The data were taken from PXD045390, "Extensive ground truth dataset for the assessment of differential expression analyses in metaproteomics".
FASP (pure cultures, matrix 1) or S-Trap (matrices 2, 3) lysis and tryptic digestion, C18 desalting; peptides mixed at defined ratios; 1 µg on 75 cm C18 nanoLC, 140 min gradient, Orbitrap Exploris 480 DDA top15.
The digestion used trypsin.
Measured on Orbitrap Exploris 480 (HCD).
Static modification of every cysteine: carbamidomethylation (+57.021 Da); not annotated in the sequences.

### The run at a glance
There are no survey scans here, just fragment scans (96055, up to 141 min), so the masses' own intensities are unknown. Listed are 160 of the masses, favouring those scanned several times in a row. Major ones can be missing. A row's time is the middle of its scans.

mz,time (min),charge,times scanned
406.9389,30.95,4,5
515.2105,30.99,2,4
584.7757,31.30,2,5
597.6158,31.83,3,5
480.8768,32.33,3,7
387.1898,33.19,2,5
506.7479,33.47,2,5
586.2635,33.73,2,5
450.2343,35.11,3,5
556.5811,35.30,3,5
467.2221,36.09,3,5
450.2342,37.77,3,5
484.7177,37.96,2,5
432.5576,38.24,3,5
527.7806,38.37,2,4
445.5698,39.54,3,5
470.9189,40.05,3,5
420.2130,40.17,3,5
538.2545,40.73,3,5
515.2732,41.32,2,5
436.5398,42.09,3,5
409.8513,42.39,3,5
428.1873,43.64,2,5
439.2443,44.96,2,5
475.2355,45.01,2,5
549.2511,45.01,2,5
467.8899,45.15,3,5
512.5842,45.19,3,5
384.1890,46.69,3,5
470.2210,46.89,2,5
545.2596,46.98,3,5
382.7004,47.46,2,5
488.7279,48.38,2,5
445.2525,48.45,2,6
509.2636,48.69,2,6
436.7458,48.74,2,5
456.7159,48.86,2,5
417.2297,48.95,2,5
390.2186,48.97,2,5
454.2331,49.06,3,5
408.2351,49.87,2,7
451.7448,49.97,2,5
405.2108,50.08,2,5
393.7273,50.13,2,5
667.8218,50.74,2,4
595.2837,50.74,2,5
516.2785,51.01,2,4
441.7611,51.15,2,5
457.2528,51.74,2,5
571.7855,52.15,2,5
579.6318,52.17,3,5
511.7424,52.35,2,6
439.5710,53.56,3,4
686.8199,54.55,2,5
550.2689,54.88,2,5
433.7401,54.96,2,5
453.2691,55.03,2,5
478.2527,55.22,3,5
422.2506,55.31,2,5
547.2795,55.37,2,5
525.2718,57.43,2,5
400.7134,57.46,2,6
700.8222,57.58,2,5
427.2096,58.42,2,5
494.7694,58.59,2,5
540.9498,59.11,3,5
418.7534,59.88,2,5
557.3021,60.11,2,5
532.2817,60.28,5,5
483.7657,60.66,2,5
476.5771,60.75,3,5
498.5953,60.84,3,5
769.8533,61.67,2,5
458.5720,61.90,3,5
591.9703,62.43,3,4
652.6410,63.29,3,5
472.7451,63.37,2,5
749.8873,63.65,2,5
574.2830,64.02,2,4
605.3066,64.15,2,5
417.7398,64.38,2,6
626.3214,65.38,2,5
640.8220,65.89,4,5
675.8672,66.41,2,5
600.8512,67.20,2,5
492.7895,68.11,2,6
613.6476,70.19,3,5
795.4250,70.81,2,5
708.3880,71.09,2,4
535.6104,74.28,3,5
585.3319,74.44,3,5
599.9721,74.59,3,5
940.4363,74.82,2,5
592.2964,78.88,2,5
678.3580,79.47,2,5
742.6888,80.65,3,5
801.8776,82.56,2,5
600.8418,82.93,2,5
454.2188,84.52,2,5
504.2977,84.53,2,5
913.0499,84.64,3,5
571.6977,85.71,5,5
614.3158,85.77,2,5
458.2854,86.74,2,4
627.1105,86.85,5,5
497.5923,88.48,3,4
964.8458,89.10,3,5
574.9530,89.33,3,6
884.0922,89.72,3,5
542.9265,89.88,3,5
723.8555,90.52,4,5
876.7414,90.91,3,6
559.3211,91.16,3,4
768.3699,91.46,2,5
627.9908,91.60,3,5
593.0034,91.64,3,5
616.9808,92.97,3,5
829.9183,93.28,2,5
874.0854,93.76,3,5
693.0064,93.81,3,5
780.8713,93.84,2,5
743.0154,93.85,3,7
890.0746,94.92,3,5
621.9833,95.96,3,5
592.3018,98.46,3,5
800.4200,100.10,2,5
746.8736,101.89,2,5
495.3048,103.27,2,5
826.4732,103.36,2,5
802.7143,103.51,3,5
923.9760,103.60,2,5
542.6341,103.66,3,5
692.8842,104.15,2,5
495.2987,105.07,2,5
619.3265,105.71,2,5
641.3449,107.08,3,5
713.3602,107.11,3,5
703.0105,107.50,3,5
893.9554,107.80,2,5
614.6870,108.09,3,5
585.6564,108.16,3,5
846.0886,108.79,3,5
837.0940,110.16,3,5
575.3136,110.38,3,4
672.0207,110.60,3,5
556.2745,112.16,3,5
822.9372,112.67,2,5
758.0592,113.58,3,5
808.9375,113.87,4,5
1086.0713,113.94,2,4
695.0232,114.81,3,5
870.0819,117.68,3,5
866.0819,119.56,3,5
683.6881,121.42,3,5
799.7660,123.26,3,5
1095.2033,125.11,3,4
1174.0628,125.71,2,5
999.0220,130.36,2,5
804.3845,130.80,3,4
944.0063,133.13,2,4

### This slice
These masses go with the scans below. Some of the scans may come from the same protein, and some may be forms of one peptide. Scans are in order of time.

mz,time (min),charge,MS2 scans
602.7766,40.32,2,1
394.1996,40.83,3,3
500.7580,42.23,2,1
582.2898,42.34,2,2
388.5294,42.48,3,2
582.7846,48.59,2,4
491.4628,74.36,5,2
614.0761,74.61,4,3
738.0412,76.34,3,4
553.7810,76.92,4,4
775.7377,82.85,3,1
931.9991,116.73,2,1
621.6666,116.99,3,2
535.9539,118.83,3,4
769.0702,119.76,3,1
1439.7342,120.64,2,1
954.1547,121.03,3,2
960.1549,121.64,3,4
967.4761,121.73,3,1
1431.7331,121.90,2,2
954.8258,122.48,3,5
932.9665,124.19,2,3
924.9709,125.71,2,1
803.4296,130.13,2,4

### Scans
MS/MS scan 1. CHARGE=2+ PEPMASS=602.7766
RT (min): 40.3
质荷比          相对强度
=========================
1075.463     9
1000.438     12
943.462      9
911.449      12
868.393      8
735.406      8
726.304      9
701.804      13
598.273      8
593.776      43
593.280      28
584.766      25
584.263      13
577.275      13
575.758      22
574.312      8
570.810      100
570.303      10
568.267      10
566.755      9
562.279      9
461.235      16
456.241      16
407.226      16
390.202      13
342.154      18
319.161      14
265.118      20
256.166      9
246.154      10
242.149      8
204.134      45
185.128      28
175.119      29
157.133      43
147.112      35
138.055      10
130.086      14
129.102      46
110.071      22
Candidate sequences:
- EYADKLAADGK with an aluminium ion in place of three protons (+23.958 Da) (unlocalised) 90%
From: Dipeptide binding component of ABC transporter (dppA, Q1ML81, Rhizobium johnstonii)
Matched peaks: 147.11 y1+ +K, 204.13 y2+ +G, 319.16 y3+ +D, 390.20 y4+ +A, 461.24 y5+ +A, 129.10 y1-H2O+, 130.09 y1-NH3+, 726.30 b6-H2O+, 265.12 a2+, 256.17 int(LAA)

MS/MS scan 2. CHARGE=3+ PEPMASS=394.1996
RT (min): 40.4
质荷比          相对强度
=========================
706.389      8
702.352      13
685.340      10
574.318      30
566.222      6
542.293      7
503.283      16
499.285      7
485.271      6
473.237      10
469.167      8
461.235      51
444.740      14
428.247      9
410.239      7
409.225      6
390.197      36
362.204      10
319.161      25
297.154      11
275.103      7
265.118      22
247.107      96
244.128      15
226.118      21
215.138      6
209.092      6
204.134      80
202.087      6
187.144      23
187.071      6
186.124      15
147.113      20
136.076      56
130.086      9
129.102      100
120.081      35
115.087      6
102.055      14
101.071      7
Compared with scan 1, this peptide measures about 23.96 Da lighter. Recurring here: scan 1's y1+, y2+, y3+, y4+ and y5+.
Candidate sequences:
- EYADKLAADGK 99%
From: Dipeptide binding component of ABC transporter (dppA, Q1ML81, Rhizobium johnstonii)
Matched peaks: 147.11 y1+ +K, 204.13 y2+ +G, 319.16 y3+ +D, 390.20 y4+ +A, 461.24 y5+ +A, 574.32 y6+ +L, 409.23 y8++ +DK, 444.74 y9++ +A, 129.10 y1-H2O+, 130.09 y1-NH3+, 186.12 y2-H2O+, 275.10 b2-H2O+, 702.35 b6-H2O+, 102.06 a1+, 265.12 a2+, 187.07 int(AD), 244.13 int(DK), 428.25 int(ADKL), 136.08 imm Y

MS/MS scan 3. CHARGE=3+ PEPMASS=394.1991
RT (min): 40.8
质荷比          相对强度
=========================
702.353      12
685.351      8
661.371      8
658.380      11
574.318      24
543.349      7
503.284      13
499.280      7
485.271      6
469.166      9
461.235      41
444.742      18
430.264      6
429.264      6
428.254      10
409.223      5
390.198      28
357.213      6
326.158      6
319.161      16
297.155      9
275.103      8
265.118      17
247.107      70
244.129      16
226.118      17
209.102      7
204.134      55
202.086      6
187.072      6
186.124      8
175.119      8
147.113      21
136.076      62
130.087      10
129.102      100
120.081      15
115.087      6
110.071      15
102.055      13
Same precursor as scan 2 and at about the same time. Shared peaks include scan 2's y1+, y2+, y3+, y4+, y5+, y6+, y8++ and y9++.
Candidate sequences:
- EYADKLAADGK 99%
From: Dipeptide binding component of ABC transporter (dppA, Q1ML81, Rhizobium johnstonii)
Matched peaks: 147.11 y1+ +K, 204.13 y2+ +G, 319.16 y3+ +D, 390.20 y4+ +A, 461.24 y5+ +A, 574.32 y6+ +L, 409.22 y8++ +DK, 444.74 y9++ +A, 129.10 y1-H2O+, 130.09 y1-NH3+, 186.12 y2-H2O+, 275.10 b2-H2O+, 102.06 a1+, 265.12 a2+, 187.07 int(AD), 244.13 int(DK), 357.21 int(DKL), 136.08 imm Y

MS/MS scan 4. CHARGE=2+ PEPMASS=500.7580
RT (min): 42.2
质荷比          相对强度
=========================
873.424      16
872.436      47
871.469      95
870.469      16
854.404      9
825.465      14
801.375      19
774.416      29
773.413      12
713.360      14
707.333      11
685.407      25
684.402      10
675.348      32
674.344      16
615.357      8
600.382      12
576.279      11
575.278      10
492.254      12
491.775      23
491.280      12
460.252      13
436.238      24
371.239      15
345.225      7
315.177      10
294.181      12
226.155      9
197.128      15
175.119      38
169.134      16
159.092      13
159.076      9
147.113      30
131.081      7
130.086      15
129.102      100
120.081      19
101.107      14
Candidate sequences:
- KANETYFK 55%
- something unlisted 45%
From: Dipeptide binding component of ABC transporter (dppA, Q1ML81, Rhizobium johnstonii), if the peptide is right
Matched peaks: 147.11 y1+ +K, 294.18 y2+ +F, 801.38 y6+, 707.33 b6+, 854.40 b7+ +F, 129.10 y1-H2O+, 130.09 y1-NH3+, 101.11 a1+, 120.08 imm F

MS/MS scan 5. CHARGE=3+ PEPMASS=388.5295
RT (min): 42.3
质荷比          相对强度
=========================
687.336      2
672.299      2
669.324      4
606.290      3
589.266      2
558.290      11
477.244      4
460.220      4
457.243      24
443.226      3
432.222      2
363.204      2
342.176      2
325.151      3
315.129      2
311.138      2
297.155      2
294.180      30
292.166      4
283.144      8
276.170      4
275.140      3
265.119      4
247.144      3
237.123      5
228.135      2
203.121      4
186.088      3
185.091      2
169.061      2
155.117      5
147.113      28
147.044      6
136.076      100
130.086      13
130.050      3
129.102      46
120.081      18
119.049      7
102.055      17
Candidate sequences:
- YKANETYFK 99%
From: Dipeptide binding component of ABC transporter (dppA, Q1ML81, Rhizobium johnstonii)
Matched peaks: 147.11 y1+ +K, 294.18 y2+ +F, 457.24 y3+ +Y, 558.29 y4+ +T, 687.34 y5+ +E, 292.17 b2+ +YK, 363.20 b3+ +A, 477.24 b4+ +N, 606.29 b5+ +E, 129.10 y1-H2O+, 130.09 y1-NH3+, 276.17 y2-H2O+, 669.32 y5-H2O+, 275.14 b2-NH3+, 460.22 b4-NH3+, 589.27 b5-NH3+, 186.09 int(AN), 237.12 int(TY-CO), 265.12 int(TY), 283.14 int(YF-CO), 311.14 int(YF), 315.13 int(ANE), 443.23 int(KANE), 102.06 imm E, 120.08 imm F, 136.08 imm Y

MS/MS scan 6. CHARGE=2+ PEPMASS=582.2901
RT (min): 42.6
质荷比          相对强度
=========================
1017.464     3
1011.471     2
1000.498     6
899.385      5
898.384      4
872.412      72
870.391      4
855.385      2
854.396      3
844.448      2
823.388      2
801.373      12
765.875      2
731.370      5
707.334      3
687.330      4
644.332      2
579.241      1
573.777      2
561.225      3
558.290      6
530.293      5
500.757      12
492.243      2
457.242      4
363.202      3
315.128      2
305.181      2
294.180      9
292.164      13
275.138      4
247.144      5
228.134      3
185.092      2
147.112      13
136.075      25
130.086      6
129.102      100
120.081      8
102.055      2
Same neutral mass as scan 5, at another charge and at about the same time. The peaks in common include scan 5's b2+, b3+, y1+, y2+, y3+, y4+ and y5+.
Candidate sequences:
- YKANETYFK 99%
From: Dipeptide binding component of ABC transporter (dppA, Q1ML81, Rhizobium johnstonii)
Matched peaks: 147.11 y1+ +K, 294.18 y2+ +F, 457.24 y3+ +Y, 558.29 y4+ +T, 687.33 y5+ +E, 801.37 y6+ +N, 872.41 y7+ +A, 1000.50 y8+ +K, 500.76 y8++, 292.16 b2+ +YK, 363.20 b3+ +A, 707.33 b6+ +NET, 870.39 b7+ +Y, 1017.46 b8+ +F, 129.10 y1-H2O+, 130.09 y1-NH3+, 854.40 y7-H2O+, 855.39 y7-NH3+, 492.24 y8-NH3++, 275.14 b2-NH3+, 573.78 parent-NH3++, 315.13 int(ANE), 102.06 imm E, 120.08 imm F, 136.08 imm Y
Likely also present: PDSRPDTELSNPQSAK, 3+, precursor 581.28. Ions: 305.18 y3+, 530.29 y5+, 644.33 y6+, 731.37 y7+, 844.45 y8+, 898.38 b8+, 1011.47 b9+

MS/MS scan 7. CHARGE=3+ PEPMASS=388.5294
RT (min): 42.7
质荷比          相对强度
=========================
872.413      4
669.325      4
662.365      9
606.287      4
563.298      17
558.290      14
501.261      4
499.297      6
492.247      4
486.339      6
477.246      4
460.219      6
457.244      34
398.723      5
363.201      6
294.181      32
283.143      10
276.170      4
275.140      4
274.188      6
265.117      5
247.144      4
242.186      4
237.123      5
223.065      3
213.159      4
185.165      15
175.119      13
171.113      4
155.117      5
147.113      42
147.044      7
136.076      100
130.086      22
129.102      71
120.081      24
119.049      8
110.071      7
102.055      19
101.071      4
The same precursor as scan 5 and at about the same time. The peaks in common include scan 5's b3+, b4+, b5+, y1+, y2+, y3+ and y4+.
Candidate sequences:
- YKANETYFK 99%
From: Dipeptide binding component of ABC transporter (dppA, Q1ML81, Rhizobium johnstonii)
Matched peaks: 147.11 y1+ +K, 294.18 y2+ +F, 457.24 y3+ +Y, 558.29 y4+ +T, 872.41 y7+ +ANE, 363.20 b3+ +YKA, 477.25 b4+ +N, 606.29 b5+ +E, 129.10 y1-H2O+, 130.09 y1-NH3+, 276.17 y2-H2O+, 669.33 y5-H2O+, 492.25 y8-NH3++, 275.14 b2-NH3+, 460.22 b4-NH3+, 237.12 int(TY-CO), 265.12 int(TY), 102.06 imm E, 120.08 imm F, 136.08 imm Y

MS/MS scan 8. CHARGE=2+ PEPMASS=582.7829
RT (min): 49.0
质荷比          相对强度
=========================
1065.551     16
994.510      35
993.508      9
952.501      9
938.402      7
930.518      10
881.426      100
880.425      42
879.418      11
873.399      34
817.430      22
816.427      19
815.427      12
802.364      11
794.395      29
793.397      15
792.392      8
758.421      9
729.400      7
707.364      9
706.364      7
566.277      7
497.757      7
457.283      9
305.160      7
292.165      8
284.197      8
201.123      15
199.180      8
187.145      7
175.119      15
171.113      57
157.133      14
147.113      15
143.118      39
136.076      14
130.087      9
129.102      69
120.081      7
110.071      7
Against scan 6, the neutral mass is about 0.99 Da heavier. Shared peaks include scan 6's b2+ and y1+. Shifted by that mass: scan 6's y6+ to 802.36, y7+ to 873.40.
Candidate sequences:
- YKAN[Deamidated]ETYFK 60%
- something unlisted 40%
From: Dipeptide binding component of ABC transporter (dppA, Q1ML81, Rhizobium johnstonii), if the peptide is right
Matched peaks: 147.11 y1+ +K, 802.36 y6+, 873.40 y7+ +A, 292.17 b2+ +YK, 129.10 y1-H2O+, 130.09 y1-NH3+, 120.08 imm F, 136.08 imm Y

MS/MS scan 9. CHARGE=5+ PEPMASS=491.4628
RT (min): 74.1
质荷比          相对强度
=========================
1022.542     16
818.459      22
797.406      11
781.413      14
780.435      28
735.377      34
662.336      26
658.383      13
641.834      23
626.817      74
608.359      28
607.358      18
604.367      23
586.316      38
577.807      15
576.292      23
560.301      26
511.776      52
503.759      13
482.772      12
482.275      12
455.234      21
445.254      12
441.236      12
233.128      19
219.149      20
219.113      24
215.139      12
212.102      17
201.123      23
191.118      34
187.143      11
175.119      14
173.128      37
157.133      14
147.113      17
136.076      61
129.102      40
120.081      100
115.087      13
Candidate sequences:
- LKAGECHLIPYPNAADVSELKK 90%
From: Dipeptide binding component of ABC transporter (dppA, Q1ML81, Rhizobium johnstonii)
Matched peaks: 147.11 y1+ +K, 604.37 y5+, 818.46 y7+ +DV, 445.25 y8++ +A, 586.32 y11++ +PNA, 455.23 b8++, 1022.54 b9+ +I, 511.78 b9++, 560.30 b10++ +P, 641.83 b11++ +Y, 129.10 y1-H2O+, 577.81 y11-NH3++, 136.08 imm Y

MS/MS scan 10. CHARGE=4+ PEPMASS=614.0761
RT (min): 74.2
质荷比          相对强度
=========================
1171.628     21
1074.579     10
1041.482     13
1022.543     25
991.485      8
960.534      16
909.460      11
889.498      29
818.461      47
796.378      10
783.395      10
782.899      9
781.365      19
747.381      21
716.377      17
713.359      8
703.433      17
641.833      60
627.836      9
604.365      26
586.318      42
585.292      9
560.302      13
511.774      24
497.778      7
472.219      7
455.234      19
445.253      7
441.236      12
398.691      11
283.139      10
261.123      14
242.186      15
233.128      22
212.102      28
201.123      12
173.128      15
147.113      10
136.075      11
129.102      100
The same neutral mass as scan 9, in a different charge state and at about the same time. Shared peaks include that scan's b9++, b10++, b11++, y1+, y5+, y7+, y8++ and y11++.
Candidate sequences:
- LKAGECHLIPYPNAADVSELKK 99%
From: Dipeptide binding component of ABC transporter (dppA, Q1ML81, Rhizobium johnstonii)
Matched peaks: 147.11 y1+ +K, 604.37 y5+, 703.43 y6+ +V, 818.46 y7+ +D, 889.50 y8+ +A, 445.25 y8++, 960.53 y9+ +A, 1074.58 y10+ +N, 1171.63 y11+ +P, 586.32 y11++, 716.38 y13++ +PY, 242.19 b2+ +LK, 796.38 b7+, 398.69 b7++, 909.46 b8+ +L, 455.23 b8++, 1022.54 b9+ +I, 511.77 b9++, 560.30 b10++ +P, 641.83 b11++ +Y, 747.38 b13++ +PN, 782.90 b14++ +A, 129.10 y1-H2O+, 212.10 int(PN), 233.13 int(PY-CO), 261.12 int(PY), 283.14 int(PNA), 472.22 int(PYPN), 136.08 imm Y, 783.40 b14++ isotope

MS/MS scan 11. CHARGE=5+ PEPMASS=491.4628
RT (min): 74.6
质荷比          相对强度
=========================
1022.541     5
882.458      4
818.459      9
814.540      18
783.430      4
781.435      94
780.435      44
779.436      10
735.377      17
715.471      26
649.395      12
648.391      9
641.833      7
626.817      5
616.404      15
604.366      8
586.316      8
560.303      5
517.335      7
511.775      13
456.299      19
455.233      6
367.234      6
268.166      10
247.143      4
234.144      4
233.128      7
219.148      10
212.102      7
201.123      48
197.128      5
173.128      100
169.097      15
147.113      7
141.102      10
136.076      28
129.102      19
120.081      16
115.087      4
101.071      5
The same precursor as scan 9 and at about the same time. The peaks in common include scan 9's b9+, b9++, b10++, b11++, y1+, y5+, y7+ and y11++.
Candidate sequences:
- LKAGECHLIPYPNAADVSELKK 90%
From: Dipeptide binding component of ABC transporter (dppA, Q1ML81, Rhizobium johnstonii)
Matched peaks: 147.11 y1+ +K, 517.34 y4+ +ELK, 604.37 y5+ +S, 818.46 y7+ +DV, 586.32 y11++, 455.23 b8++, 1022.54 b9+ +I, 511.78 b9++, 560.30 b10++ +P, 641.83 b11++ +Y, 129.10 y1-H2O+, 136.08 imm Y
Likely also present: APVVVAIVSK, 2+, precursor 491.82. Ions: 169.10 b2+, 234.14 y2+, 268.17 b3+, 367.23 b4+, 616.40 y6+, 715.47 y7+, 814.54 y8+

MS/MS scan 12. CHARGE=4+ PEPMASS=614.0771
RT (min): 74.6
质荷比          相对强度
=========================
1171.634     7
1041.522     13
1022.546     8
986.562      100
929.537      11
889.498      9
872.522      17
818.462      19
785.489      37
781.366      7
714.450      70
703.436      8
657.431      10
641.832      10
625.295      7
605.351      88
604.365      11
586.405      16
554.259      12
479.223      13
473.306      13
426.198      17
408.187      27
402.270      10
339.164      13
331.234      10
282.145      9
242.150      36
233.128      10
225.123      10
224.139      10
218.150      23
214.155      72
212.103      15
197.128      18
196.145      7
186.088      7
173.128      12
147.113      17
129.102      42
The same neutral mass as scan 9, in a different charge state and at about the same time. The peaks in common include scan 9's b9+, b11++, y1+, y5+ and y7+.
Candidate sequences:
- LKAGECHLIPYPNAADVSELKK 90%
From: Dipeptide binding component of ABC transporter (dppA, Q1ML81, Rhizobium johnstonii)
Matched peaks: 147.11 y1+ +K, 604.37 y5+, 703.44 y6+ +V, 818.46 y7+ +D, 889.50 y8+ +A, 1171.63 y11+ +PNA, 1022.55 b9+, 641.83 b11++ +PY, 129.10 y1-H2O+

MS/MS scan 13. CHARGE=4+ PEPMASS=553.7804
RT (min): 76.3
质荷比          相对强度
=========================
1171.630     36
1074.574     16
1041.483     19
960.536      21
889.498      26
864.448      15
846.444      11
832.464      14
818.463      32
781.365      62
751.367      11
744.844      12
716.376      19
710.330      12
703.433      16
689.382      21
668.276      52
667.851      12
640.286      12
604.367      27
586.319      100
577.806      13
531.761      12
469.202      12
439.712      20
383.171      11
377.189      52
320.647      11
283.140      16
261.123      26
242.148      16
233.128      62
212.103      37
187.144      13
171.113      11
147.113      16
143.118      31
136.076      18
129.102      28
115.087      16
Compared with scan 10, this peptide measures about 241.18 Da lighter. The peaks in common include scan 10's y6+, y7+, y8+, y9+, y10+, y11+, y11++ and y13++. Shifted by that mass, divided by the ion's charge: scan 10's b8+ to 668.28 (b6+ here), b9+ to 781.37 (b7+ here), b10++ to 439.71 (b8++ here).
Candidate sequences:
- AGECHLIPYPNAADVSELKK 99%
From: Dipeptide binding component of ABC transporter (dppA, Q1ML81, Rhizobium johnstonii)
Matched peaks: 147.11 y1+ +K, 604.37 y5+, 703.43 y6+ +V, 818.46 y7+ +D, 889.50 y8+ +A, 960.54 y9+ +A, 1074.57 y10+ +N, 1171.63 y11+ +P, 586.32 y11++, 667.85 y12++ +Y, 716.38 y13++ +P, 668.28 b6+, 781.37 b7+ +I, 439.71 b8++ +P, 1041.48 b9+ +Y, 129.10 y1-H2O+, 577.81 y11-NH3++, 640.29 a6+, 212.10 int(PN), 233.13 int(PY-CO), 261.12 int(PY), 283.14 int(PNA), 469.20 int(PNAAD), 136.08 imm Y

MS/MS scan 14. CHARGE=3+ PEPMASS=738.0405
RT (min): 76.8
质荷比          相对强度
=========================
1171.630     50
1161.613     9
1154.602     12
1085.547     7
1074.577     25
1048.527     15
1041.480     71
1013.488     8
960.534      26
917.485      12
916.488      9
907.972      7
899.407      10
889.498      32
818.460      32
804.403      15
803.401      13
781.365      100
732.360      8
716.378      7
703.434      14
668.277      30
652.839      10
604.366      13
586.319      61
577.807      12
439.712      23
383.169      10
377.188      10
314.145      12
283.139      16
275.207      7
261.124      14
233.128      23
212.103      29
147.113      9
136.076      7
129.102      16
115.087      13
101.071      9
Same neutral mass as scan 13, in a different charge state and at about the same time. The peaks in common include that scan's y6+, y7+, y8+, y9+, y10+, y11+, y11++ and y13++.
Candidate sequences:
- AGECHLIPYPNAADVSELKK 99%
From: Dipeptide binding component of ABC transporter (dppA, Q1ML81, Rhizobium johnstonii)
Matched peaks: 147.11 y1+ +K, 275.21 y2+ +K, 604.37 y5+ +SEL, 703.43 y6+ +V, 818.46 y7+ +D, 889.50 y8+ +A, 960.53 y9+ +A, 1074.58 y10+ +N, 1171.63 y11+ +P, 586.32 y11++, 716.38 y13++ +PY, 668.28 b6+, 781.37 b7+ +I, 439.71 b8++ +P, 1041.48 b9+ +Y, 129.10 y1-H2O+, 1154.60 y11-NH3+, 577.81 y11-NH3++, 101.07 a2+, 1013.49 a9+, 732.36 parent-NH3+++, 212.10 int(PN), 233.13 int(PY-CO), 261.12 int(PY), 283.14 int(PNA), 136.08 imm Y

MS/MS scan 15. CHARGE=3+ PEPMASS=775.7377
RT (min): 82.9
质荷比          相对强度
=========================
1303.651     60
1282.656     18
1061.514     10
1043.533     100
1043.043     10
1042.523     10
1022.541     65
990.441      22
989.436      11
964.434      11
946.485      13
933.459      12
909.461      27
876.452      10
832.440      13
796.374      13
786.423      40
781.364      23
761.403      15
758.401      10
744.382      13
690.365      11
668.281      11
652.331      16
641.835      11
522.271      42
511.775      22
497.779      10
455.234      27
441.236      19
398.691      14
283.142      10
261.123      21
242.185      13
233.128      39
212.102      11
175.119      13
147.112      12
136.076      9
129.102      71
Against scan 10, the neutral mass is about 128.08 Da lighter. Shared peaks include scan 10's b7+, b7++, b8+, b8++, b9+, b9++, b11++ and y1+. Moved by the same mass: scan 10's y7+ to 690.37 (y6+ here), y8+ to 761.40 (y7+ here), y9+ to 832.44 (y8+ here), y10+ to 946.49 (y9+ here), y11+ to 1043.53 (y10+ here).
Candidate sequences:
- LKAGECHLIPYPNAADVSELK 99%
From: Dipeptide binding component of ABC transporter (dppA, Q1ML81, Rhizobium johnstonii)
Matched peaks: 147.11 y1+ +K, 690.37 y6+, 761.40 y7+ +A, 832.44 y8+ +A, 946.49 y9+ +N, 1043.53 y10+ +P, 522.27 y10++, 1303.65 y12+ +PY, 652.33 y12++, 242.19 b2+ +LK, 796.37 b7+, 398.69 b7++, 909.46 b8+ +L, 455.23 b8++, 1022.54 b9+ +I, 511.78 b9++, 1282.66 b11+ +PY, 641.84 b11++, 129.10 y1-H2O+, 744.38 y7-NH3+, 212.10 int(PN), 233.13 int(PY-CO), 261.12 int(PY), 283.14 int(PNA), 136.08 imm Y

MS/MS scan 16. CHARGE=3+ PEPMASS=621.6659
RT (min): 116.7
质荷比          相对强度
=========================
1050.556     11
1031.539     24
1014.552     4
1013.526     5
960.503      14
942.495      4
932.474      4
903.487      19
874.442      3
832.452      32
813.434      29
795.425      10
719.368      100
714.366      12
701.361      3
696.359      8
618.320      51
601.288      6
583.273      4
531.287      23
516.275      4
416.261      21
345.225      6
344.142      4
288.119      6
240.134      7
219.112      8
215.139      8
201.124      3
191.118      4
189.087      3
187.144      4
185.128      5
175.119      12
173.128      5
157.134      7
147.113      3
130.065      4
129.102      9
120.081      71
Candidate sequences:
- EKIDDLVFAITSDAAVR 99%
From: Dipeptide binding component of ABC transporter (dppA, Q1ML81, Rhizobium johnstonii)
Matched peaks: 175.12 y1+ +R, 345.23 y3+ +AV, 416.26 y4+ +A, 531.29 y5+ +D, 618.32 y6+ +S, 719.37 y7+ +T, 832.45 y8+ +I, 903.49 y9+ +A, 1050.56 y10+ +F, 601.29 b5+, 714.37 b6+ +L, 813.43 b7+ +V, 960.50 b8+ +F, 1031.54 b9+ +A, 516.28 b9++, 701.36 y7-H2O+, 240.13 b2-H2O+, 583.27 b5-H2O+, 696.36 b6-H2O+, 795.43 b7-H2O+, 942.50 b8-H2O+, 1013.53 b9-H2O+, 157.13 int(AI-CO), 185.13 int(AI), 187.14 int(IT-CO), 189.09 int(TS), 191.12 int(FA-CO), 215.14 int(IT), 219.11 int(FA), 344.14 int(IDD), 120.08 imm F

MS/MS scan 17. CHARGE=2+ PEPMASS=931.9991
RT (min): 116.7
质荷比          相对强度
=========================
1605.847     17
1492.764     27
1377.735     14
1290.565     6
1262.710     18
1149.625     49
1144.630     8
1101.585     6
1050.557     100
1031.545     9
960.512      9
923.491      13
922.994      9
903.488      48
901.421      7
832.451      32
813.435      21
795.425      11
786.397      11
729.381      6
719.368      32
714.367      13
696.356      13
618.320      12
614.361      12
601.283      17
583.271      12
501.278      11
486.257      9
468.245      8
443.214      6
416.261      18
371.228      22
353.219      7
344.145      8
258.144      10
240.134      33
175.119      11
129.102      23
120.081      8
The same neutral mass as scan 16, at another charge and at about the same time. Shared peaks include scan 16's b9+, y1+, y4+, y6+, y7+, y8+, y9+ and y10+.
Candidate sequences:
- EKIDDLVFAITSDAAVR 99%
From: Dipeptide binding component of ABC transporter (dppA, Q1ML81, Rhizobium johnstonii)
Matched peaks: 175.12 y1+ +R, 416.26 y4+ +AAV, 618.32 y6+ +SD, 719.37 y7+ +T, 832.45 y8+ +I, 903.49 y9+ +A, 1050.56 y10+ +F, 1149.63 y11+ +V, 1262.71 y12+ +L, 1377.74 y13+ +D, 1492.76 y14+ +D, 1605.85 y15+ +I, 258.14 b2+ +EK, 371.23 b3+ +I, 486.26 b4+ +D, 601.28 b5+ +D, 714.37 b6+ +L, 813.44 b7+ +V, 960.51 b8+ +F, 1031.55 b9+ +A, 1144.63 b10+ +I, 240.13 b2-H2O+, 353.22 b3-H2O+, 468.25 b4-H2O+, 583.27 b5-H2O+, 696.36 b6-H2O+, 795.43 b7-H2O+, 786.40 b15-H2O++, 922.99 parent-H2O++, 923.49 parent-NH3++, 344.15 int(IDD), 443.21 int(DDLV), 120.08 imm F

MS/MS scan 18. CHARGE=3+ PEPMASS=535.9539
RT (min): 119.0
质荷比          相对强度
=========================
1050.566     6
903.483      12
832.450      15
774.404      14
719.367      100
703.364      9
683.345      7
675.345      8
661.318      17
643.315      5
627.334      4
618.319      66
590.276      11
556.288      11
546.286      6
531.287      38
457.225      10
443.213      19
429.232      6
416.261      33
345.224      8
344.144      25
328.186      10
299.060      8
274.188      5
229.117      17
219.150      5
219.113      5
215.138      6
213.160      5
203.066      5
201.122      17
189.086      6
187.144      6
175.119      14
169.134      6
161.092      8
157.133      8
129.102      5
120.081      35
Relative to scan 16, the neutral mass is about 257.14 Da lighter. Shared peaks include that scan's y3+, y4+, y5+, y6+, y7+, y8+, y9+ and y10+. Moved by the same mass: scan 16's b5+ to 344.14 (b3+ here), b6+ to 457.23 (b4+ here), b7+ to 556.29 (b5+ here), b8+ to 703.36 (b6+ here), b9+ to 774.40 (b7+ here).
Candidate sequences:
- IDDLVFAITSDAAVR 99%
From: Dipeptide binding component of ABC transporter (dppA, Q1ML81, Rhizobium johnstonii)
Matched peaks: 175.12 y1+ +R, 274.19 y2+ +V, 345.22 y3+ +A, 416.26 y4+ +A, 531.29 y5+ +D, 618.32 y6+ +S, 719.37 y7+ +T, 832.45 y8+ +I, 903.48 y9+ +A, 1050.57 y10+ +F, 229.12 b2+ +ID, 344.14 b3+ +D, 457.23 b4+ +L, 556.29 b5+ +V, 703.36 b6+ +F, 774.40 b7+ +A, 201.12 a2+, 429.23 a4+, 161.09 int(TS-CO), 187.14 int(IT-CO), 189.09 int(TS), 203.07 int(SD), 213.16 int(LV), 215.14 int(IT), 219.11 int(FA), 328.19 int(DLV), 443.21 int(DDLV), 120.08 imm F

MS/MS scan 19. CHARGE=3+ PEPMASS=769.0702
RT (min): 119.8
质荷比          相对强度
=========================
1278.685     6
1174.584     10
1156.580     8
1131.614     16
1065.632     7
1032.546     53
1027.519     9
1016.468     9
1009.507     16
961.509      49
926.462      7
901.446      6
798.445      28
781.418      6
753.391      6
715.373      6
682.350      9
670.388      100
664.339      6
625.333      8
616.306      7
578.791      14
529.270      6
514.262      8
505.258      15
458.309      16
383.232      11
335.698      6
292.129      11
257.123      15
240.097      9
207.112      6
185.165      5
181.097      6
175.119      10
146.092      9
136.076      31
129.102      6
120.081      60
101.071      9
Candidate sequences:
- QQPLGTGPFTFVAYQPDAVIR 99%
From: Dipeptide binding component of ABC transporter (dppA, Q1ML81, Rhizobium johnstonii)
Matched peaks: 175.12 y1+ +R, 458.31 y4+ +AVI, 670.39 y6+ +PD, 335.70 y6++, 798.45 y7+ +Q, 961.51 y8+ +Y, 1032.55 y9+ +A, 1131.61 y10+ +V, 1278.69 y11+ +F, 257.12 b2+ +QQ, 625.33 b6+, 682.35 b7+ +G, 1027.52 b10+ +PFT, 1174.58 b11+ +F, 781.42 y7-NH3+, 240.10 b2-NH3+, 664.34 b7-H2O+, 1009.51 b10-H2O+, 1156.58 b11-H2O+, 101.07 a1+, 292.13 int(YQ), 120.08 imm F, 136.08 imm Y

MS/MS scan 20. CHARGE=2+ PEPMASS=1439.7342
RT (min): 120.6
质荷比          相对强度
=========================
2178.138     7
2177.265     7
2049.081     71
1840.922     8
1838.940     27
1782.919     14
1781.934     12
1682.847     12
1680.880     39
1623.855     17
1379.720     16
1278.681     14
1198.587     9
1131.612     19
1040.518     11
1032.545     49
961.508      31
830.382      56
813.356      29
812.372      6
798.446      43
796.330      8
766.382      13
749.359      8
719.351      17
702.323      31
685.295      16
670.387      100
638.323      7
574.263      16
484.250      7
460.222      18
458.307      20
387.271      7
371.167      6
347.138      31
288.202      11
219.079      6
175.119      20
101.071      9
Against scan 19, the neutral mass is about 573.27 Da heavier. The peaks in common include that scan's y1+, y4+, y6+, y7+, y8+, y9+, y10+ and y11+. Moved by the same mass: scan 19's b2+ to 830.38 (b7+ here), b6+ to 1198.59 (b11+ here).
Candidate sequences:
- M[Oxidation]AQLNQQPLGTGPFTFVAYQPDAVIR 99%
From: Dipeptide binding component of ABC transporter (dppA, Q1ML81, Rhizobium johnstonii)
Matched peaks: 175.12 y1+ +R, 288.20 y2+ +I, 387.27 y3+ +V, 458.31 y4+ +A, 670.39 y6+ +PD, 798.45 y7+ +Q, 961.51 y8+ +Y, 1032.55 y9+ +A, 1131.61 y10+ +V, 1278.68 y11+ +F, 1379.72 y12+ +T, 1623.86 y14+ +PF, 1680.88 y15+ +G, 1781.93 y16+ +T, 1838.94 y17+ +G, 2049.08 y19+ +PL, 219.08 b2+ +M[Oxidation]A, 347.14 b3+ +Q, 460.22 b4+ +L, 574.26 b5+ +N, 702.32 b6+ +Q, 830.38 b7+ +Q, 1040.52 b9+ +PL, 1198.59 b11+ +GT, 638.32 b6-CH4SO+, 685.30 b6-NH3+, 766.38 b7-CH4SO+, 812.37 b7-H2O+, 813.36 b7-NH3+, 1782.92 b17-CH4SO+, 371.17 int(NQQ), 484.25 int(QLNQ), 101.07 imm Q

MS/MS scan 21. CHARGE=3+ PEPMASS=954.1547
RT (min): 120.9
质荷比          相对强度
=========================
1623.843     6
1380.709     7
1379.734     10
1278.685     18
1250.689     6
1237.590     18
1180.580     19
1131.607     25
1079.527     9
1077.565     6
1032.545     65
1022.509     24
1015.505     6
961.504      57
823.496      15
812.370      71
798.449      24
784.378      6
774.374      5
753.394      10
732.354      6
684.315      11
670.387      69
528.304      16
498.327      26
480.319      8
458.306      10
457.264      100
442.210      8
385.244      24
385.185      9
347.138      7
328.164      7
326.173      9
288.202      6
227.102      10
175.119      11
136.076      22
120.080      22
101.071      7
Candidate sequences: unknown

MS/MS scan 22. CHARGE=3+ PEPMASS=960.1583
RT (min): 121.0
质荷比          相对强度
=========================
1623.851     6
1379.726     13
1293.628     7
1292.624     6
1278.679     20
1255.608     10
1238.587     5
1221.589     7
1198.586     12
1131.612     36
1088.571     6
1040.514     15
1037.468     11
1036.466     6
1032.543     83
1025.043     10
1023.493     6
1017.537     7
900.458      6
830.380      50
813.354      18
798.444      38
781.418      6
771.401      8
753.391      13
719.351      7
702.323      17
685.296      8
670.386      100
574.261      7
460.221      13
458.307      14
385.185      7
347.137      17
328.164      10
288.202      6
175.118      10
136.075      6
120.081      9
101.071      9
Same neutral mass as scan 20, in a different charge state and at about the same time. Shared peaks include that scan's y4+, y6+, y7+, y9+, y10+, y11+, y12+ and y14+.
Candidate sequences:
- M[Oxidation]AQLNQQPLGTGPFTFVAYQPDAVIR 99%
From: Dipeptide binding component of ABC transporter (dppA, Q1ML81, Rhizobium johnstonii)
Matched peaks: 175.12 y1+ +R, 288.20 y2+ +I, 458.31 y4+ +AV, 670.39 y6+ +PD, 798.44 y7+ +Q, 1032.54 y9+ +AY, 1131.61 y10+ +V, 1278.68 y11+ +F, 1379.73 y12+ +T, 1623.85 y14+ +PF, 1025.04 y19++, 347.14 b3+ +M[Oxidation]AQ, 460.22 b4+ +L, 574.26 b5+ +N, 702.32 b6+ +Q, 830.38 b7+ +Q, 1040.51 b9+ +PL, 1198.59 b11+ +GT, 1255.61 b12+ +G, 781.42 y7-NH3+, 685.30 b6-NH3+, 813.35 b7-NH3+, 1023.49 b9-NH3+, 1238.59 b12-NH3+, 101.07 imm Q, 120.08 imm F, 136.08 imm Y

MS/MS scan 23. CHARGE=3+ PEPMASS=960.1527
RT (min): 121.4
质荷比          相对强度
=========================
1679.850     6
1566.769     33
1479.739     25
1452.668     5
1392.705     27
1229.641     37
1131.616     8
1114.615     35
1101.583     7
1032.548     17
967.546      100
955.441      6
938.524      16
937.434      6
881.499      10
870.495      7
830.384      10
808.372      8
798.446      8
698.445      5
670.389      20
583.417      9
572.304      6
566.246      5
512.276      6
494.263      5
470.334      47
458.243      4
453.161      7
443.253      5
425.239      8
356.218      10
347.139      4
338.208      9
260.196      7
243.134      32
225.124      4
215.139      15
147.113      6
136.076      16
Same precursor as scan 22 and at about the same time. Shared peaks include scan 22's b3+, b7+, y6+, y7+, y9+ and y10+.
Candidate sequences:
- M[Oxidation]AQLNQQPLGTGPFTFVAYQPDAVIR 60%
- something unlisted 40%
From: Dipeptide binding component of ABC transporter (dppA, Q1ML81, Rhizobium johnstonii), if the peptide is right
Matched peaks: 670.39 y6+, 798.45 y7+ +Q, 1032.55 y9+ +AY, 1131.62 y10+ +V, 347.14 b3+ +M[Oxidation]AQ, 830.38 b7+, 136.08 imm Y

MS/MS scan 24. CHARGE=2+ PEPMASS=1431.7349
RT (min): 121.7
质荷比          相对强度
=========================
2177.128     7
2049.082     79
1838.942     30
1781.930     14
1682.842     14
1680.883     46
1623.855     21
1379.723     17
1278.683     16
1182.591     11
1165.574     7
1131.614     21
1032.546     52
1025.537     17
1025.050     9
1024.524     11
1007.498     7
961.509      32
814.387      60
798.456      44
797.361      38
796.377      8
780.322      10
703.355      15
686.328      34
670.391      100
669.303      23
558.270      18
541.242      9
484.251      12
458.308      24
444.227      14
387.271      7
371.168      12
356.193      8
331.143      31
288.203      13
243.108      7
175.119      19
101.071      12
Relative to scan 22, the neutral mass is about 16.00 Da lighter. Recurring here: scan 22's y4+, y6+, y9+, y10+, y11+, y12+, y14+ and y19++. Shifted by that mass: scan 22's b3+ to 331.14, b4+ to 444.23, b5+ to 558.27, b6+ to 686.33, b7+ to 814.39.
Candidate sequences:
- MAQLNQQPLGTGPFTFVAYQPDAVIR 99%
From: Dipeptide binding component of ABC transporter (dppA, Q1ML81, Rhizobium johnstonii)
Matched peaks: 175.12 y1+ +R, 288.20 y2+ +I, 387.27 y3+ +V, 458.31 y4+ +A, 670.39 y6+ +PD, 961.51 y8+ +YQ, 1032.55 y9+ +A, 1131.61 y10+ +V, 1278.68 y11+ +F, 1379.72 y12+ +T, 1623.86 y14+ +PF, 1680.88 y15+ +G, 1781.93 y16+ +T, 1838.94 y17+ +G, 2049.08 y19+ +PL, 1025.05 y19++, 2177.13 y20+ +Q, 331.14 b3+ +MAQ, 444.23 b4+ +L, 558.27 b5+ +N, 686.33 b6+ +Q, 814.39 b7+ +Q, 1024.52 b9+ +PL, 1182.59 b11+ +GT, 541.24 b5-NH3+, 669.30 b6-NH3+, 796.38 b7-H2O+, 797.36 b7-NH3+, 1007.50 b9-NH3+, 1165.57 b11-NH3+, 243.11 int(NQ), 356.19 int(QLN), 371.17 int(NQQ), 484.25 int(QLNQ), 101.07 imm Q

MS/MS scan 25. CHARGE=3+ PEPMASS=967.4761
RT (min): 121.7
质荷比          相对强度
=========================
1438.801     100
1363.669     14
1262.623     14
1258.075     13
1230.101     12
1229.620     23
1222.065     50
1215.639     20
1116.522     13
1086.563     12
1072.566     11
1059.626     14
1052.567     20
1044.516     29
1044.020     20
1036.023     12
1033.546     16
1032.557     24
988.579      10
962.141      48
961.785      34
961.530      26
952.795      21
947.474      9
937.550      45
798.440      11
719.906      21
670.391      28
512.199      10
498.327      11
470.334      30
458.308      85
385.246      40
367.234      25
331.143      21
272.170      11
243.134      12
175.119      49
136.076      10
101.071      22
Candidate sequences: no reliable match

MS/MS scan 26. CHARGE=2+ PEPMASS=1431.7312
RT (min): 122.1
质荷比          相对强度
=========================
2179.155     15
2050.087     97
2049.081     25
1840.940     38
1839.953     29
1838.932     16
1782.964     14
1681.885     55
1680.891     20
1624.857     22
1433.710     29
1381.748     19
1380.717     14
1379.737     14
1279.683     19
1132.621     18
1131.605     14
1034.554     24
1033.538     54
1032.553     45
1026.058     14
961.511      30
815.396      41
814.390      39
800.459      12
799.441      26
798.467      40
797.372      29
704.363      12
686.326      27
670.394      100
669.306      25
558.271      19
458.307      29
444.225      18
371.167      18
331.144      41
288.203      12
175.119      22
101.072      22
Same precursor as scan 24 and at about the same time. Recurring here: that scan's y6+, y8+, y9+, y10+, y12+, y15+, y17+ and y19+.
Candidate sequences:
- MAQLNQQPLGTGPFTFVAYQPDAVIR 99%
From: Dipeptide binding component of ABC transporter (dppA, Q1ML81, Rhizobium johnstonii)
Matched peaks: 175.12 y1+ +R, 288.20 y2+ +I, 458.31 y4+ +AV, 670.39 y6+ +PD, 961.51 y8+ +YQ, 1032.55 y9+ +A, 1131.61 y10+ +V, 1379.74 y12+ +TF, 1680.89 y15+ +GPF, 1838.93 y17+ +GT, 2049.08 y19+ +PL, 331.14 b3+ +MAQ, 444.23 b4+ +L, 558.27 b5+ +N, 686.33 b6+ +Q, 814.39 b7+ +Q, 669.31 b6-NH3+, 797.37 b7-NH3+, 371.17 int(NQQ), 101.07 imm Q, 815.40 b7+ isotope

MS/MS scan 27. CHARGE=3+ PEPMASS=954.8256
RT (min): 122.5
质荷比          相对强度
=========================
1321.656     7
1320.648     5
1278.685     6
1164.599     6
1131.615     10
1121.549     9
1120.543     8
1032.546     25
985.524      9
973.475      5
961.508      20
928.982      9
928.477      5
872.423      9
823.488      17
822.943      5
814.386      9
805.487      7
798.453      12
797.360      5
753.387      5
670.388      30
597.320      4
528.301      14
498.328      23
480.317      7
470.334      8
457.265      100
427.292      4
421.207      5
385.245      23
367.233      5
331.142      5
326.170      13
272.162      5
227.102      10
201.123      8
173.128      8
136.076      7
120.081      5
Same neutral mass as scan 24, in a different charge state. The peaks in common include that scan's b3+, b7+, y6+, y8+, y9+, y10+ and y11+.
Candidate sequences:
- MAQLNQQPLGTGPFTFVAYQPDAVIR 90%
From: Dipeptide binding component of ABC transporter (dppA, Q1ML81, Rhizobium johnstonii)
Matched peaks: 670.39 y6+, 798.45 y7+ +Q, 961.51 y8+ +Y, 1032.55 y9+ +A, 1131.62 y10+ +V, 1278.69 y11+ +F, 331.14 b3+ +MAQ, 814.39 b7+, 797.36 b7-NH3+, 272.16 int(LGT), 120.08 imm F, 136.08 imm Y

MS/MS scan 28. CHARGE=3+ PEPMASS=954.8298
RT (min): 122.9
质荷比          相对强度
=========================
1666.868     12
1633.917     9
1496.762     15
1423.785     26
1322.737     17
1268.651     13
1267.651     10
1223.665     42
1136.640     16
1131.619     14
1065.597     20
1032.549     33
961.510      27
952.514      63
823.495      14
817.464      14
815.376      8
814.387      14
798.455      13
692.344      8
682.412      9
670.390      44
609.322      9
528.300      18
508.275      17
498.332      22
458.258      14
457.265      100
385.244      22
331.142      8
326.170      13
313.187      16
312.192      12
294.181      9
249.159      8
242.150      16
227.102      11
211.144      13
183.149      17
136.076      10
Same neutral mass as scan 24, in a different charge state. Recurring here: scan 24's b3+, b7+, y6+, y8+, y9+ and y10+.
Candidate sequences:
- MAQLNQQPLGTGPFTFVAYQPDAVIR 90%
From: Dipeptide binding component of ABC transporter (dppA, Q1ML81, Rhizobium johnstonii)
Matched peaks: 670.39 y6+, 798.46 y7+ +Q, 961.51 y8+ +Y, 1032.55 y9+ +A, 1131.62 y10+ +V, 331.14 b3+ +MAQ, 814.39 b7+, 313.19 int(AQL), 136.08 imm Y
Likely also present: YLPITVSALPFVTPTYK, 2+, precursor 955.54. Ions: 508.28 y4+, 609.32 y5+, 952.51 y8+, 1065.60 y9+, 1136.64 y10+, 1223.67 y11+, 1322.74 y12+, 1423.79 y13+, 1633.92 y15+

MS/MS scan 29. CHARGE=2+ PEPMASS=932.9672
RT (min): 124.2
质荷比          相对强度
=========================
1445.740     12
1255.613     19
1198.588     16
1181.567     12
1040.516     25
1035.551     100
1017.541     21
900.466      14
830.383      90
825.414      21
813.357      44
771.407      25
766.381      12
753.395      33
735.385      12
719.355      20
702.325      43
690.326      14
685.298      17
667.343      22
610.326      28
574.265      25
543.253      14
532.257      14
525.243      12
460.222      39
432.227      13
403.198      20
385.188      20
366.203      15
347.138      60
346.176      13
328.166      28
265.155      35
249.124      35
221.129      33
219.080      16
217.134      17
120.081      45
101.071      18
Against scan 22, the neutral mass is about 1013.53 Da lighter. The peaks in common include that scan's b3+, b4+, b5+, b6+, b7+, b9+, b11+ and b12+. Moved by the same mass: that scan's y12+ to 366.20 (y3+ here), y14+ to 610.33 (y5+ here).
Candidate sequences:
- M[Oxidation]AQLNQQPLGTGPFTFV 99%
From: Dipeptide binding component of ABC transporter (dppA, Q1ML81, Rhizobium johnstonii)
Matched peaks: 265.16 y2+ +FV, 366.20 y3+ +T, 610.33 y5+ +PF, 667.34 y6+ +G, 825.41 y8+ +GT, 1035.55 y10+ +PL, 219.08 b2+ +M[Oxidation]A, 347.14 b3+ +Q, 460.22 b4+ +L, 574.27 b5+ +N, 702.33 b6+ +Q, 830.38 b7+ +Q, 1040.52 b9+ +PL, 1198.59 b11+ +GT, 1255.61 b12+ +G, 1017.54 y10-H2O+, 685.30 b6-NH3+, 766.38 b7-CH4SO+, 813.36 b7-NH3+, 1181.57 b11-NH3+, 432.23 a4+, 221.13 int(FT-CO), 249.12 int(FT), 328.17 int(PFT-H2O), 346.18 int(PFT), 403.20 int(TGPF), 101.07 imm Q, 120.08 imm F

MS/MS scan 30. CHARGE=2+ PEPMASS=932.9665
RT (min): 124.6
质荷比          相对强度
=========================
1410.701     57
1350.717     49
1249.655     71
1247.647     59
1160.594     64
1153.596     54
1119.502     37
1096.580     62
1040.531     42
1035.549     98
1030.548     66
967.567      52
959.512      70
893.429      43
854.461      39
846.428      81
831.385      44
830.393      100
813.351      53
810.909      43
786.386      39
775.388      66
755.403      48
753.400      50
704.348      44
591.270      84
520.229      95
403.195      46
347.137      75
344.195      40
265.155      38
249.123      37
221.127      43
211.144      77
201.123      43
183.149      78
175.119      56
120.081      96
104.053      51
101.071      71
Same precursor as scan 29 and at about the same time. Shared peaks include that scan's b3+, b7+, b9+, y2+ and y10+.
Candidate sequences:
- M[Oxidation]AQLNQQPLGTGPFTFV 65%
- something unlisted 35%
From: Dipeptide binding component of ABC transporter (dppA, Q1ML81, Rhizobium johnstonii), if the peptide is right
Matched peaks: 265.16 y2+ +FV, 1035.55 y10+, 347.14 b3+ +M[Oxidation]AQ, 830.39 b7+, 1040.53 b9+ +PL, 813.35 b7-NH3+, 403.20 int(TGPF), 101.07 imm Q, 104.05 imm M, 120.08 imm F

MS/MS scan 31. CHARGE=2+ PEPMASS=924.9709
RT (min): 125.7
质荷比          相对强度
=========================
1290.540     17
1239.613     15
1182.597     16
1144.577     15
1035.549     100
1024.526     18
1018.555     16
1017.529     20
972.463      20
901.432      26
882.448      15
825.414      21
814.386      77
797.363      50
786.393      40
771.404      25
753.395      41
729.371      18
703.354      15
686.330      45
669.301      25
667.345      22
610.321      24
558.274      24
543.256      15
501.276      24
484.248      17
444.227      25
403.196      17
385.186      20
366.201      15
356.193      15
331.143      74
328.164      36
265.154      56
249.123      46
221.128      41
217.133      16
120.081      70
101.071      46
Relative to scan 29, this peptide measures about 15.99 Da lighter. Shared peaks include scan 29's y2+, y3+, y5+, y6+, y8+ and y10+. Shifted by that mass: that scan's b3+ to 331.14, b4+ to 444.23, b5+ to 558.27, b6+ to 686.33, b7+ to 814.39.
Candidate sequences:
- MAQLNQQPLGTGPFTFV 99%
From: Dipeptide binding component of ABC transporter (dppA, Q1ML81, Rhizobium johnstonii)
Matched peaks: 265.15 y2+ +FV, 366.20 y3+ +T, 610.32 y5+ +PF, 667.35 y6+ +G, 825.41 y8+ +GT, 1035.55 y10+ +PL, 331.14 b3+ +MAQ, 444.23 b4+ +L, 558.27 b5+ +N, 686.33 b6+ +Q, 814.39 b7+ +Q, 1024.53 b9+ +PL, 1182.60 b11+ +GT, 1239.61 b12+ +G, 669.30 b6-NH3+, 797.36 b7-NH3+, 786.39 a7+, 221.13 int(FT-CO), 249.12 int(FT), 356.19 int(QLN), 403.20 int(TGPF), 484.25 int(QLNQ), 101.07 imm Q, 120.08 imm F

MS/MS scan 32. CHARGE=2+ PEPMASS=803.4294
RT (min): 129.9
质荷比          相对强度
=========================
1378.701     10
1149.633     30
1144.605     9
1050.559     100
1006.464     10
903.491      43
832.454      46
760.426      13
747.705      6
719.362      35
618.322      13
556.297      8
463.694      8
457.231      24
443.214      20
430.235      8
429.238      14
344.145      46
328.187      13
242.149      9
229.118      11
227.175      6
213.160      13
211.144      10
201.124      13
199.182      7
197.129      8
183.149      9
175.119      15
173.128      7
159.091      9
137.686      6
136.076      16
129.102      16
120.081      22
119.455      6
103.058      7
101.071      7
The same neutral mass as scan 18, at another charge, but 11 min later. Shared peaks include that scan's b4+, b5+, y1+, y6+, y7+, y8+, y9+ and y10+.
Candidate sequences:
- IDDLVFAITSDAAVR 99%
From: Dipeptide binding component of ABC transporter (dppA, Q1ML81, Rhizobium johnstonii)
Matched peaks: 175.12 y1+ +R, 618.32 y6+, 719.36 y7+ +T, 832.45 y8+ +I, 903.49 y9+ +A, 1050.56 y10+ +F, 1149.63 y11+ +V, 229.12 b2+ +ID, 344.15 b3+ +D, 457.23 b4+ +L, 556.30 b5+ +V, 201.12 a2+, 429.24 a4+, 213.16 int(LV), 242.15 int(AAV), 328.19 int(DLV), 443.21 int(DDLV), 120.08 imm F

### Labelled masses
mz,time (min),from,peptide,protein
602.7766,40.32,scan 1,"EYADKLAADGK and an aluminium ion in place of three protons (+23.958 Da), position not fixed by the fragments",dppA
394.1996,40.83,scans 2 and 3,EYADKLAADGK,dppA
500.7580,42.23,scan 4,KANETYFK (uncertain),"dppA, if the peptide is right"
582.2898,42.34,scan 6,YKANETYFK,dppA
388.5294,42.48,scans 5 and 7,YKANETYFK,dppA
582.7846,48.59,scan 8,YKAN[Deamidated]ETYFK (uncertain),"dppA, if the peptide is right"
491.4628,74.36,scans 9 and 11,LKAGECHLIPYPNAADVSELKK,dppA
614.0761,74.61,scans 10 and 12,LKAGECHLIPYPNAADVSELKK,dppA
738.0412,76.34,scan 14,AGECHLIPYPNAADVSELKK,dppA
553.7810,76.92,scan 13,AGECHLIPYPNAADVSELKK,dppA
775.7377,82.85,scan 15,LKAGECHLIPYPNAADVSELK,dppA
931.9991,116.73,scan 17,EKIDDLVFAITSDAAVR,dppA
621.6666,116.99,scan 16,EKIDDLVFAITSDAAVR,dppA
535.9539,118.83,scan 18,IDDLVFAITSDAAVR,dppA
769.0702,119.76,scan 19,QQPLGTGPFTFVAYQPDAVIR,dppA
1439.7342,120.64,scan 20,M[Oxidation]AQLNQQPLGTGPFTFVAYQPDAVIR,dppA
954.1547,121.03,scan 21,unknown,-
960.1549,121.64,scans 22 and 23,M[Oxidation]AQLNQQPLGTGPFTFVAYQPDAVIR,dppA
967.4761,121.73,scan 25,unknown,-
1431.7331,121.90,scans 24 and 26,MAQLNQQPLGTGPFTFVAYQPDAVIR,dppA
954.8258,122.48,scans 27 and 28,MAQLNQQPLGTGPFTFVAYQPDAVIR,dppA
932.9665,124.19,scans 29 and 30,M[Oxidation]AQLNQQPLGTGPFTFV,dppA
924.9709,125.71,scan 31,MAQLNQQPLGTGPFTFV,dppA
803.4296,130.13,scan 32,IDDLVFAITSDAAVR,dppA

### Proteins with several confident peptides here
- Scans 1, 2, 3, 5, 6, 7, 9, 10, 11, 12, 13, 14, 15, 16, 17, 18, 19, 20, 22, 24, 26, 27, 28, 29, 31 and 32: 10 peptides of Dipeptide binding component of ABC transporter (dppA, Q1ML81, Rhizobium johnstonii). These scans cover residues 185-230, 233-249 and 253-274 of its 531 residues. Scans 4, 8, 23 and 30 may belong here too.